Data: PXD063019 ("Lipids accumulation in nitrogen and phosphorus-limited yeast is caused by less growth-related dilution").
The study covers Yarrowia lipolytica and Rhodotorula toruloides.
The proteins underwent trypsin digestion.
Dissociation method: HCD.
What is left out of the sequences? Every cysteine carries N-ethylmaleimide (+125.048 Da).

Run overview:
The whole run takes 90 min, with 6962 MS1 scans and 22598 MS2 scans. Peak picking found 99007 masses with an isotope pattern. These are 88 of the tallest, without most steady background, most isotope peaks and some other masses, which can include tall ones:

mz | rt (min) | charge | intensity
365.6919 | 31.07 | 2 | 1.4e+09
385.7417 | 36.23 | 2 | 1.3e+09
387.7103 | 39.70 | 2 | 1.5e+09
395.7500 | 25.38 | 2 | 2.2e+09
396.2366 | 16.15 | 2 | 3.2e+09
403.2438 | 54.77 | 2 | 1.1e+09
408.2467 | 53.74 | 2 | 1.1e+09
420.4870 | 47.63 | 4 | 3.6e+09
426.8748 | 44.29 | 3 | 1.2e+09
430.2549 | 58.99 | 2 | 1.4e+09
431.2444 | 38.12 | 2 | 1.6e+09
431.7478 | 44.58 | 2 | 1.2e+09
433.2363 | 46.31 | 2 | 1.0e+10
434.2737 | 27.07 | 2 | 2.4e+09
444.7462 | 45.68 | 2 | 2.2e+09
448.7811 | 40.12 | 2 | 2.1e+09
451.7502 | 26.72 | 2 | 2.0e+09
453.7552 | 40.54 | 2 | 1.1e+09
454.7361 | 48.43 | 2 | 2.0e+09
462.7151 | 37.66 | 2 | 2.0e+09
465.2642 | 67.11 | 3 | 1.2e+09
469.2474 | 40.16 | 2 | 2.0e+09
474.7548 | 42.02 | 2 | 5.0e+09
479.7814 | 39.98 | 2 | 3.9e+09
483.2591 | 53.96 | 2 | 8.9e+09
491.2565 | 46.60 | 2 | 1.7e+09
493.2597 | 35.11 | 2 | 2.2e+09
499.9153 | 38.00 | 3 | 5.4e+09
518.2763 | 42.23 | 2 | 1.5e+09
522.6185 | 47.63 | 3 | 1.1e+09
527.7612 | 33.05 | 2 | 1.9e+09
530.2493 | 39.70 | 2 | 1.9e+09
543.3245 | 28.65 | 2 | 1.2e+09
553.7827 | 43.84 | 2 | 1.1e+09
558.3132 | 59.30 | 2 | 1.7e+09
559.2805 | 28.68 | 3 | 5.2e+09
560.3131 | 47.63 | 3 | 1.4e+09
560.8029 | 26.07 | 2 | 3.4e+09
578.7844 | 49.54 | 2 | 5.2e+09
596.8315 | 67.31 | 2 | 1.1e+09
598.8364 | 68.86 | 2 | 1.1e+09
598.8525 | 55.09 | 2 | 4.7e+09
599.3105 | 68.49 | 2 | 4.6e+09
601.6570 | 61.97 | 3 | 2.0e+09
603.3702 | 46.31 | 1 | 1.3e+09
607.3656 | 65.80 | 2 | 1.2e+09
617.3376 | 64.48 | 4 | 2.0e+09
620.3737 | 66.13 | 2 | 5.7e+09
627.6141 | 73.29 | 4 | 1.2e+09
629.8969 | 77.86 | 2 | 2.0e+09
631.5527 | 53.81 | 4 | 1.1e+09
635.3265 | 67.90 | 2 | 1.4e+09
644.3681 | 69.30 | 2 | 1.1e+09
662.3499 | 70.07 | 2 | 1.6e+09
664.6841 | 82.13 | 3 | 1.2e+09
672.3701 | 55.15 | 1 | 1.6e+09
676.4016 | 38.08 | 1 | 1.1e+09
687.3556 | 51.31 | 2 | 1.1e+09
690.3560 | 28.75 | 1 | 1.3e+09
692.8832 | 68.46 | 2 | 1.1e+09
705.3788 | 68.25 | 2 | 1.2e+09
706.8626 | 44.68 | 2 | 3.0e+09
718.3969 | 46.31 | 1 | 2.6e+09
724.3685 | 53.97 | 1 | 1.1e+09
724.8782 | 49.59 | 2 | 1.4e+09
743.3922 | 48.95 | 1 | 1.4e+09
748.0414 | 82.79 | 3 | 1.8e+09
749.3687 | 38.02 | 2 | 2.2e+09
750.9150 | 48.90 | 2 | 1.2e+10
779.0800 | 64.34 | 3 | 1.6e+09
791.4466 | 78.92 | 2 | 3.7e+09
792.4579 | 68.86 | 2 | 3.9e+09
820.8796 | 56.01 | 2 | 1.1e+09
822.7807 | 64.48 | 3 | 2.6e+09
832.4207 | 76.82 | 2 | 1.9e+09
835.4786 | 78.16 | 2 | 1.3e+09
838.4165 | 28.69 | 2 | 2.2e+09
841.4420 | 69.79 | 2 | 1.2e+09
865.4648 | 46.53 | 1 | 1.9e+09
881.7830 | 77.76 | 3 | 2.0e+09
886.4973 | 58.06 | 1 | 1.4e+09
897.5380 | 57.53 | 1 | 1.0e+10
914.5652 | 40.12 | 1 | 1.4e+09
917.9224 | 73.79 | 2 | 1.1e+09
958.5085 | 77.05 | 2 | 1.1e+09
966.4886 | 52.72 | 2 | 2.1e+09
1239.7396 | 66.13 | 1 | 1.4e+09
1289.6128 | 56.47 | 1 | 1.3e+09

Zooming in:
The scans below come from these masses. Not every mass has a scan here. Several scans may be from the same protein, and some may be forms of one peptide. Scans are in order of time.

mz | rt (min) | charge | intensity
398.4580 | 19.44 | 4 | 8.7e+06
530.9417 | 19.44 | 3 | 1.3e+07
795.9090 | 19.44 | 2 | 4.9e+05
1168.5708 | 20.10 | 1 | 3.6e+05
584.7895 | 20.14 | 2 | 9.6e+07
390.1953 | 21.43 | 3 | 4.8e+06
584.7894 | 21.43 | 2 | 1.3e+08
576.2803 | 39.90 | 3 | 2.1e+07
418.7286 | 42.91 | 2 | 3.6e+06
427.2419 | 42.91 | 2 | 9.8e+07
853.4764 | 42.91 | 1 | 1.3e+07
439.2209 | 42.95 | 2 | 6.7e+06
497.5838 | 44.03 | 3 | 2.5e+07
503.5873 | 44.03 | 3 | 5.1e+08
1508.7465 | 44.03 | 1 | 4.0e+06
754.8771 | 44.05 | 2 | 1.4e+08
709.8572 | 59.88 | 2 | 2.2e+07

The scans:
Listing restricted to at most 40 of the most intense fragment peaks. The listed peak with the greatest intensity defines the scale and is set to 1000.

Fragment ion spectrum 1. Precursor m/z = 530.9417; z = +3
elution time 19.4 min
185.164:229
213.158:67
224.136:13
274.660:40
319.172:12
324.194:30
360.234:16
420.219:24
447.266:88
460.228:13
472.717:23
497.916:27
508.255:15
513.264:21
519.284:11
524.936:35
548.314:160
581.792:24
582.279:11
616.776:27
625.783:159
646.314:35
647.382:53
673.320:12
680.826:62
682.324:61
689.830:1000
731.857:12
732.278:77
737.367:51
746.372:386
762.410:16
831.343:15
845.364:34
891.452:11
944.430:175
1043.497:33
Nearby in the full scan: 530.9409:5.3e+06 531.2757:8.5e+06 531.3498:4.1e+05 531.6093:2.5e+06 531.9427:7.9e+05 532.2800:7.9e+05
Peak assignments:
m/z 360.23: y3 +GRK
m/z 447.27: y4 +S
m/z 224.14: y4++
m/z 548.31: y5 +T
m/z 274.66: y5++
m/z 647.38: y6 +V
m/z 324.19: y6++
m/z 762.41: y7 +D
m/z 891.45: y8 +E
m/z 581.79: y10++ +RD
m/z 646.31: y11++ +E
m/z 689.83: y12++ +S
m/z 746.37: y13++ +L
m/z 497.92: y13+++
m/z 213.16: b2 +VL
m/z 944.43: b8
m/z 472.72: b8++
m/z 1043.50: b9 +V
m/z 680.83: y12-H2O++
m/z 737.37: y13-H2O++
m/z 185.16: a2
m/z 524.94: prec-H2O+++
Match: VLSERDEDVTSGRK
Confidence: secure

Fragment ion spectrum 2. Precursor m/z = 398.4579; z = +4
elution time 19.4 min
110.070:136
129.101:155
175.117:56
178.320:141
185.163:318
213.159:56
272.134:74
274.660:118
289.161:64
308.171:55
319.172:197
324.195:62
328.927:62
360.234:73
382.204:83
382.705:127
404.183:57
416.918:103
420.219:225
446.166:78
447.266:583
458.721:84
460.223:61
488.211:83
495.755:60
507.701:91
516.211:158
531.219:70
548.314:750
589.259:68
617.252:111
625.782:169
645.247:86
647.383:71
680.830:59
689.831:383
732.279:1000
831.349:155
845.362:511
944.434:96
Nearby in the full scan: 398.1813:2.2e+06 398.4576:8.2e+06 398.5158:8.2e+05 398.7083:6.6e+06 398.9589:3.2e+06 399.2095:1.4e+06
The same neutral mass as scan 1, at another charge and at about the same time. The peaks in common include that scan's b8, y3, y4, y5, y5++, y6, y6++ and y12++.
Peak assignments:
m/z 360.23: y3 +GRK
m/z 447.27: y4 +S
m/z 548.31: y5 +T
m/z 274.66: y5++
m/z 647.38: y6 +V
m/z 324.20: y6++
m/z 689.83: y12++
m/z 460.22: y12+++
m/z 213.16: b2 +VL
m/z 944.43: b8
m/z 129.10: y1-H2O
m/z 680.83: y12-H2O++
m/z 185.16: a2
m/z 488.21: int(SERD)
Match: VLSERDEDVTSGRK
Confidence: probable

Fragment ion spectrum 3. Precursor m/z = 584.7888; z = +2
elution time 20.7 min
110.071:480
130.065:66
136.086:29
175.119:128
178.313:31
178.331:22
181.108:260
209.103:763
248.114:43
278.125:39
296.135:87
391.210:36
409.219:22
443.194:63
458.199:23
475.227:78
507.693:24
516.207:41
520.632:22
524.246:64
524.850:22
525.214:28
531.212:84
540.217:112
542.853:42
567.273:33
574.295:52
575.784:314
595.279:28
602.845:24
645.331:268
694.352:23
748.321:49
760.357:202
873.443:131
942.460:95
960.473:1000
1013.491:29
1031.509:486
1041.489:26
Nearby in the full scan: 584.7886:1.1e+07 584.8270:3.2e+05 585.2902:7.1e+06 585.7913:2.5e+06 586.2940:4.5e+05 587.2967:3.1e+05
Peak assignments:
m/z 175.12: y1 +R
m/z 475.23: y4 +GQD
m/z 574.30: y5 +V
m/z 645.33: y6 +A
m/z 760.36: y7 +D
m/z 873.44: y8 +I
m/z 960.47: y9 +S
m/z 1031.51: y10 +A
m/z 209.10: b2 +HA
m/z 296.14: b3 +S
m/z 409.22: b4 +I
m/z 524.25: b5 +D
m/z 595.28: b6 +A
m/z 694.35: b7 +V
m/z 458.20: y4-NH3
m/z 942.46: y9-H2O
m/z 1013.49: y10-H2O
m/z 278.13: b3-H2O
m/z 391.21: b4-H2O
m/z 181.11: a2
m/z 575.78: prec-H2O++
m/z 110.07: H immonium
Match: HASIDAVGQDR
Confidence: secure

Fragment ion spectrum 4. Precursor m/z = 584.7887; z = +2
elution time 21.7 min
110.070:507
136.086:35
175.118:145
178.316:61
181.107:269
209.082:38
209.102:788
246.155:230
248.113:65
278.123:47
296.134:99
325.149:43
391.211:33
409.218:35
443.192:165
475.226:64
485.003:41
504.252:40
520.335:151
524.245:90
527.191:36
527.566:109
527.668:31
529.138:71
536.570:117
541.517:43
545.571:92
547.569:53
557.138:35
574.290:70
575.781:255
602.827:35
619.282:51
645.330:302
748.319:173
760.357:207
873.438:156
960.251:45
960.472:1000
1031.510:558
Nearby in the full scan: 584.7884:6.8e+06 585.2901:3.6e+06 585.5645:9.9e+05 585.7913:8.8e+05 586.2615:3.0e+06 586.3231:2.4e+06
Same precursor as scan 3. The peaks in common include scan 3's y1, y4, y5, y6, y7, y8, y9 and y10.
Peak assignments:
m/z 175.12: y1 +R
m/z 475.23: y4 +GQD
m/z 574.29: y5 +V
m/z 645.33: y6 +A
m/z 760.36: y7 +D
m/z 873.44: y8 +I
m/z 960.47: y9 +S
m/z 1031.51: y10 +A
m/z 209.10: b2 +HA
m/z 296.13: b3 +S
m/z 409.22: b4 +I
m/z 524.25: b5 +D
m/z 278.12: b3-H2O
m/z 391.21: b4-H2O
m/z 181.11: a2
m/z 575.78: prec-H2O++
m/z 110.07: H immonium
Match: HASIDAVGQDR
Confidence: secure

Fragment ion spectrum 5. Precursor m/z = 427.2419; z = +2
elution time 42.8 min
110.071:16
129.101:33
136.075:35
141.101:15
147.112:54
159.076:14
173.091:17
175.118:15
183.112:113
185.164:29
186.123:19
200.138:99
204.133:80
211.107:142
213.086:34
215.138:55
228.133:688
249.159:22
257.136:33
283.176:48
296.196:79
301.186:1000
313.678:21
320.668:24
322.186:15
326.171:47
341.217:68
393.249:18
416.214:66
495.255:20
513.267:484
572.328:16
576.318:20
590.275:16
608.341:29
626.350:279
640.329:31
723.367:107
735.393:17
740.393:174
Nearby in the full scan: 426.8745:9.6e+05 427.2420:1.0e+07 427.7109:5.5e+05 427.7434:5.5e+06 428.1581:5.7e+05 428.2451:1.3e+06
Peak assignments:
m/z 147.11: y1 +K
m/z 204.13: y2 +G
m/z 301.19: y3 +P
m/z 416.21: y4 +D
m/z 513.27: y5 +P
m/z 257.14: y5++
m/z 626.35: y6 +L
m/z 313.68: y6++
m/z 740.39: y7 +N
m/z 228.13: b2 +LN
m/z 341.22: b3 +L
m/z 129.10: y1-H2O
m/z 186.12: y2-H2O
m/z 283.18: y3-H2O
m/z 495.26: y5-H2O
m/z 608.34: y6-H2O
m/z 723.37: y7-NH3
m/z 211.11: b2-NH3
m/z 200.14: a2
m/z 213.09: int(PD)
m/z 326.17: int(LPD)
Match: LNLPDPGK
Confidence: secure

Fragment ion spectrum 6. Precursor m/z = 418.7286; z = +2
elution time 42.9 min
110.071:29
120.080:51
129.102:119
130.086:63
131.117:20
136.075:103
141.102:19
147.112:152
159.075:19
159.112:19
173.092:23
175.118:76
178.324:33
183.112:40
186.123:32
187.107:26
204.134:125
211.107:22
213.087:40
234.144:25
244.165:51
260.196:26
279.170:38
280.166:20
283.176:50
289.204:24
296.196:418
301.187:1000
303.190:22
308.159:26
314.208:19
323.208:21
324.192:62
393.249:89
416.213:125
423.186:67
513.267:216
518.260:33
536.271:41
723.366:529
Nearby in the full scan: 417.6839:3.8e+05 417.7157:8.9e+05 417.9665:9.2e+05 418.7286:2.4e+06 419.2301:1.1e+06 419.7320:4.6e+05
Relative to scan 5, the neutral mass is about 17.03 Da lighter. The peaks in common include that scan's y1, y2, y3, y4 and y5. Moved by the same mass: that scan's b2 to 211.11, b3 to 324.19, y7 to 723.37.
Peak assignments:
m/z 147.11: y1 +K
m/z 204.13: y2 +G
m/z 301.19: y3 +P
m/z 416.21: y4 +D
m/z 513.27: y5 +P
m/z 723.37: y7 +N(-nh3)L
m/z 211.11: b2 +LN(-nh3)
m/z 324.19: b3 +L
m/z 536.27: b5 +PD
m/z 129.10: y1-H2O
m/z 130.09: y1-NH3
m/z 186.12: y2-H2O
m/z 187.11: y2-NH3
m/z 283.18: y3-H2O
m/z 518.26: b5-H2O
m/z 183.11: a2
m/z 296.20: a3
m/z 213.09: int(PD)
m/z 308.16: int(N(-nh3)LP)
m/z 423.19: int(N(-nh3)LPD)
Match: LN(-nh3)LPDPGK
Confidence: favoured

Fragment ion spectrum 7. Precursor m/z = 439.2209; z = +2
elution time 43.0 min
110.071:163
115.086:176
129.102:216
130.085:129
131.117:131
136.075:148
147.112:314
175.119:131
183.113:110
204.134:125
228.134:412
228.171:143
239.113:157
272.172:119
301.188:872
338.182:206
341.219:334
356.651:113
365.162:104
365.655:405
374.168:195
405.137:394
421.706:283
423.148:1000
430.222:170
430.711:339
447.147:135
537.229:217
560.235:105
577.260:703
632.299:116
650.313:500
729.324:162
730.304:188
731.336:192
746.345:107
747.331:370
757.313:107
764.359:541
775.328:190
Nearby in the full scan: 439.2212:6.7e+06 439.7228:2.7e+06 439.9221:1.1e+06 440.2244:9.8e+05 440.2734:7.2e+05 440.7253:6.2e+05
Against scan 5, this peptide measures about 23.96 Da heavier. The peaks in common include that scan's b2, b3, y1, y2 and y3. Moved by the same mass: scan 5's y5 to 537.23, y6 to 650.31, y7 to 764.36.
Peak assignments:
m/z 147.11: y1 +K
m/z 204.13: y2 +G
m/z 301.19: y3 +P
m/z 537.23: y5 +PD(al)
m/z 650.31: y6 +L
m/z 764.36: y7 +N
m/z 228.13: b2 +LN
m/z 341.22: b3 +L
m/z 577.26: b5 +PD(al)
m/z 731.34: b7 +PG
m/z 129.10: y1-H2O
m/z 130.09: y1-NH3
m/z 423.15: y4-NH3
m/z 632.30: y6-H2O
m/z 746.35: y7-H2O
m/z 747.33: y7-NH3
m/z 374.17: y7-NH3++
m/z 560.24: b5-NH3
m/z 430.22: prec-H2O++
m/z 430.71: prec-NH3++
Match: LNLPDPGK, carrying an aluminium ion in place of three protons (+23.958 Da) at an undetermined site
Confidence: probable

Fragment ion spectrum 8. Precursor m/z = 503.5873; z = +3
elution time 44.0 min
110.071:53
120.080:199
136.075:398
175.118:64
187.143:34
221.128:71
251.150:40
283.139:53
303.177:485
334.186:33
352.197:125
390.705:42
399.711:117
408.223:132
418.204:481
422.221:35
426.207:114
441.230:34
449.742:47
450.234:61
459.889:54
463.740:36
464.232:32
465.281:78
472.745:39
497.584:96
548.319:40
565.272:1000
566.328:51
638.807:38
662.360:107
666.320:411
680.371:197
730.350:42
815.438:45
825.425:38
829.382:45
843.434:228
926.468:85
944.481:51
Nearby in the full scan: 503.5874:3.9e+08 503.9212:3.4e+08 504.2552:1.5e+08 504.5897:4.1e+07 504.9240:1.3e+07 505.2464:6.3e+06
Peak assignments:
m/z 175.12: y1 +R
m/z 303.18: y3 +GA
m/z 418.20: y4 +D
m/z 565.27: y5 +F
m/z 283.14: y5++
m/z 666.32: y6 +T
m/z 829.38: y7 +Y
m/z 352.20: b3 +LTH
m/z 465.28: b4 +L
m/z 566.33: b5 +T
m/z 680.37: b6 +N
m/z 843.43: b7 +Y
m/z 422.22: b7++
m/z 944.48: b8 +T
m/z 472.75: b8++
m/z 638.81: y11-H2O++
m/z 334.19: b3-H2O
m/z 548.32: b5-H2O
m/z 662.36: b6-H2O
m/z 825.43: b7-H2O
m/z 926.47: b8-H2O
m/z 463.74: b8-H2O++
m/z 464.23: b8-NH3++
m/z 187.14: a2
m/z 815.44: a7
m/z 497.58: prec-H2O+++
m/z 251.15: int(HL)
m/z 110.07: H immonium
m/z 120.08: F immonium
m/z 136.08: Y immonium
Match: LTHLTNYTFDGAR
Confidence: secure

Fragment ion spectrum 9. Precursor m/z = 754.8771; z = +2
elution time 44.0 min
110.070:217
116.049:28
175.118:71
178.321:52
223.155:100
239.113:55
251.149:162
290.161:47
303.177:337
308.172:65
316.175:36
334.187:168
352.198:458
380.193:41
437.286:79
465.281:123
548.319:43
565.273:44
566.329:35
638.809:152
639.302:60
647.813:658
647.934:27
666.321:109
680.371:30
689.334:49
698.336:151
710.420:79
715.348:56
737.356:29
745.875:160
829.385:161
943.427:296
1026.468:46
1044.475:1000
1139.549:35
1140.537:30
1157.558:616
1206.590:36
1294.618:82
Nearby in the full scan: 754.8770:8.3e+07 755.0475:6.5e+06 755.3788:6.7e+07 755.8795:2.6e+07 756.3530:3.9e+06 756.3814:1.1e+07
Same neutral mass as scan 8, in a different charge state and at about the same time. Shared peaks include scan 8's b4, b5, b6, y1, y3, y5, y6 and y7.
Peak assignments:
m/z 175.12: y1 +R
m/z 303.18: y3 +GA
m/z 565.27: y5 +FD
m/z 666.32: y6 +T
m/z 829.39: y7 +Y
m/z 943.43: y8 +N
m/z 1044.48: y9 +T
m/z 1157.56: y10 +L
m/z 1294.62: y11 +H
m/z 647.81: y11++
m/z 698.34: y12++ +T
m/z 352.20: b3 +LTH
m/z 465.28: b4 +L
m/z 566.33: b5 +T
m/z 680.37: b6 +N
m/z 1026.47: y9-H2O
m/z 1139.55: y10-H2O
m/z 1140.54: y10-NH3
m/z 638.81: y11-H2O++
m/z 639.30: y11-NH3++
m/z 689.33: y12-H2O++
m/z 334.19: b3-H2O
m/z 548.32: b5-H2O
m/z 437.29: a4
m/z 745.88: prec-H2O++
m/z 223.16: int(HL-CO)
m/z 239.11: int(TH)
m/z 251.15: int(HL)
m/z 110.07: H immonium
Match: LTHLTNYTFDGAR
Confidence: secure

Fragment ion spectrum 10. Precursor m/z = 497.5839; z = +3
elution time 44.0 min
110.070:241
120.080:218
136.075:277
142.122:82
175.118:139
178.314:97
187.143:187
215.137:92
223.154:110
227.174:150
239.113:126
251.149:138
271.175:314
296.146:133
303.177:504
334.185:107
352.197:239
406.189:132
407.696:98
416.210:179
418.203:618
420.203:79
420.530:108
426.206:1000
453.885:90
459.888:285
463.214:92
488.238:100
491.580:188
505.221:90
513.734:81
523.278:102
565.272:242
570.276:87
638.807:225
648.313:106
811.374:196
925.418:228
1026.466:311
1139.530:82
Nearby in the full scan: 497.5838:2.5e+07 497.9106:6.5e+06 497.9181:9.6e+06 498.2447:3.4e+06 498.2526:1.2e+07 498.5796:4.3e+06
Relative to scan 9, the neutral mass is about 18.01 Da lighter. Recurring here: scan 9's b3, y1, y3 and y5. Moved by the same mass: that scan's y6 to 648.31, y7 to 811.37, y8 to 925.42, y9 to 1026.47, y10 to 1139.53.
Peak assignments:
m/z 175.12: y1 +R
m/z 303.18: y3 +GA
m/z 418.20: y4 +D
m/z 565.27: y5 +F
m/z 648.31: y6 +T(-h2o)
m/z 811.37: y7 +Y
m/z 406.19: y7++
m/z 925.42: y8 +N
m/z 463.21: y8++
m/z 1026.47: y9 +T
m/z 513.73: y9++
m/z 1139.53: y10 +L
m/z 570.28: y10++
m/z 638.81: y11++ +H
m/z 426.21: y11+++
m/z 459.89: y12+++ +T
m/z 215.14: b2 +LT
m/z 352.20: b3 +H
m/z 505.22: y9-NH3++
m/z 334.19: b3-H2O
m/z 187.14: a2
m/z 491.58: prec-H2O+++
m/z 223.15: int(HL-CO)
m/z 239.11: int(TH)
m/z 251.15: int(HL)
m/z 110.07: H immonium
m/z 120.08: F immonium
m/z 136.08: Y immonium
Match: LTHLTNYT(-h2o)FDGAR
Confidence: probable

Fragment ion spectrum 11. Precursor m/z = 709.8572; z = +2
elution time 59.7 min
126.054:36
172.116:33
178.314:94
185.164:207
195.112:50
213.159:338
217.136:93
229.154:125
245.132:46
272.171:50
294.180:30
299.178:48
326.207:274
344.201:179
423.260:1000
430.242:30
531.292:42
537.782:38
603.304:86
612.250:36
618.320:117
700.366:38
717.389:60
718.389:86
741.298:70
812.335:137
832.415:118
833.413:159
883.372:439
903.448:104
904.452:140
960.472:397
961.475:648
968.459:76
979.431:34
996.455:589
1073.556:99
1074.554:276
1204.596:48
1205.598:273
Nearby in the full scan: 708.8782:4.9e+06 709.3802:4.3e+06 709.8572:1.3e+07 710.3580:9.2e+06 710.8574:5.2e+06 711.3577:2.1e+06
Peak assignments:
m/z 229.15: y2 +PL
m/z 326.21: y3 +P
m/z 423.26: y4 +P
m/z 612.25: b6
m/z 741.30: b7 +E
m/z 812.34: b8 +A
m/z 883.37: b9 +A
m/z 996.46: b10 +I
m/z 979.43: b10-NH3
m/z 968.46: a10
m/z 195.11: int(PP)
Match: AMNHSAEAAIPPPL
Confidence: secure

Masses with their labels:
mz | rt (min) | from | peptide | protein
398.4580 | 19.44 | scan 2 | VLSERDEDVTSGRK | acetylglutamate kinase (A0A0K3CIA0)
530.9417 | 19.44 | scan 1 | VLSERDEDVTSGRK | acetylglutamate kinase (A0A0K3CIA0)
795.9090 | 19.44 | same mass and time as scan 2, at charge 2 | VLSERDEDVTSGRK | acetylglutamate kinase (A0A0K3CIA0)
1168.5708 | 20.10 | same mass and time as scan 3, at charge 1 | HASIDAVGQDR | acetylglutamate kinase (A0A0K3CIA0)
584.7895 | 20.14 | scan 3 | HASIDAVGQDR | acetylglutamate kinase (A0A0K3CIA0)
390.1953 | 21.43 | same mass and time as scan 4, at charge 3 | HASIDAVGQDR | acetylglutamate kinase (A0A0K3CIA0)
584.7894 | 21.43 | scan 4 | HASIDAVGQDR | acetylglutamate kinase (A0A0K3CIA0)
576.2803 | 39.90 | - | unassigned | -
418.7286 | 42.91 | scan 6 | LN(-nh3)LPDPGK (uncertain) | BY PROTMAP: gi|472583183|gb|EMS20837.1| mitochondrial import receptor subunit TOM40 [Rhodosporidium toruloides NP11] gi|647397407|emb|CDR40390.1| RHTO0S05e02762g1_1 [Rhodosporidium toruloides] (A0A0K3CK86), if the peptide is right
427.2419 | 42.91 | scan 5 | LNLPDPGK | BY PROTMAP: gi|472583183|gb|EMS20837.1| mitochondrial import receptor subunit TOM40 [Rhodosporidium toruloides NP11] gi|647397407|emb|CDR40390.1| RHTO0S05e02762g1_1 [Rhodosporidium toruloides] (A0A0K3CK86)
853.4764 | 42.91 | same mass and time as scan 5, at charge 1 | LNLPDPGK | BY PROTMAP: gi|472583183|gb|EMS20837.1| mitochondrial import receptor subunit TOM40 [Rhodosporidium toruloides NP11] gi|647397407|emb|CDR40390.1| RHTO0S05e02762g1_1 [Rhodosporidium toruloides] (A0A0K3CK86)
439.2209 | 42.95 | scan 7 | LNLPDPGK, carrying an aluminium ion in place of three protons (+23.958 Da) at an undetermined site | BY PROTMAP: gi|472583183|gb|EMS20837.1| mitochondrial import receptor subunit TOM40 [Rhodosporidium toruloides NP11] gi|647397407|emb|CDR40390.1| RHTO0S05e02762g1_1 [Rhodosporidium toruloides] (A0A0K3CK86)
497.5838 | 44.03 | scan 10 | LTHLTNYT(-h2o)FDGAR | BY PROTMAP: gi|472583183|gb|EMS20837.1| mitochondrial import receptor subunit TOM40 [Rhodosporidium toruloides NP11] gi|647397407|emb|CDR40390.1| RHTO0S05e02762g1_1 [Rhodosporidium toruloides] (A0A0K3CK86)
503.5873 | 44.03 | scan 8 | LTHLTNYTFDGAR | BY PROTMAP: gi|472583183|gb|EMS20837.1| mitochondrial import receptor subunit TOM40 [Rhodosporidium toruloides NP11] gi|647397407|emb|CDR40390.1| RHTO0S05e02762g1_1 [Rhodosporidium toruloides] (A0A0K3CK86)
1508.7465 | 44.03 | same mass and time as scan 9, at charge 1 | LTHLTNYTFDGAR | BY PROTMAP: gi|472583183|gb|EMS20837.1| mitochondrial import receptor subunit TOM40 [Rhodosporidium toruloides NP11] gi|647397407|emb|CDR40390.1| RHTO0S05e02762g1_1 [Rhodosporidium toruloides] (A0A0K3CK86)
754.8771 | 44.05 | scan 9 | LTHLTNYTFDGAR | BY PROTMAP: gi|472583183|gb|EMS20837.1| mitochondrial import receptor subunit TOM40 [Rhodosporidium toruloides NP11] gi|647397407|emb|CDR40390.1| RHTO0S05e02762g1_1 [Rhodosporidium toruloides] (A0A0K3CK86)
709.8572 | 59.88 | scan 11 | AMNHSAEAAIPPPL | BY PROTMAP: gi|472583183|gb|EMS20837.1| mitochondrial import receptor subunit TOM40 [Rhodosporidium toruloides NP11] gi|647397407|emb|CDR40390.1| RHTO0S05e02762g1_1 [Rhodosporidium toruloides] (A0A0K3CK86)

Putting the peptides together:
- Scans 1, 2, 3 and 4: 2 peptides of acetylglutamate kinase (FGENESH: predicted gene_10.67, A0A0K3CIA0). These scans cover residues 364-374 and 378-391 of its 909 residues.
- Scans 5, 7, 8, 9, 10 and 11: 3 peptides of BY PROTMAP: gi|472583183|gb|EMS20837.1| mitochondrial import receptor subunit TOM40 [Rhodosporidium toruloides NP11] gi|647397407|emb|CDR40390.1| RHTO0S05e02762g1_1 [Rhodosporidium toruloides] (FGENESH: predicted gene_6.424, A0A0K3CK86). These scans cover residues 48-55, 65-77 and 363-376 of its 376 residues. Scan 6 may belong here too.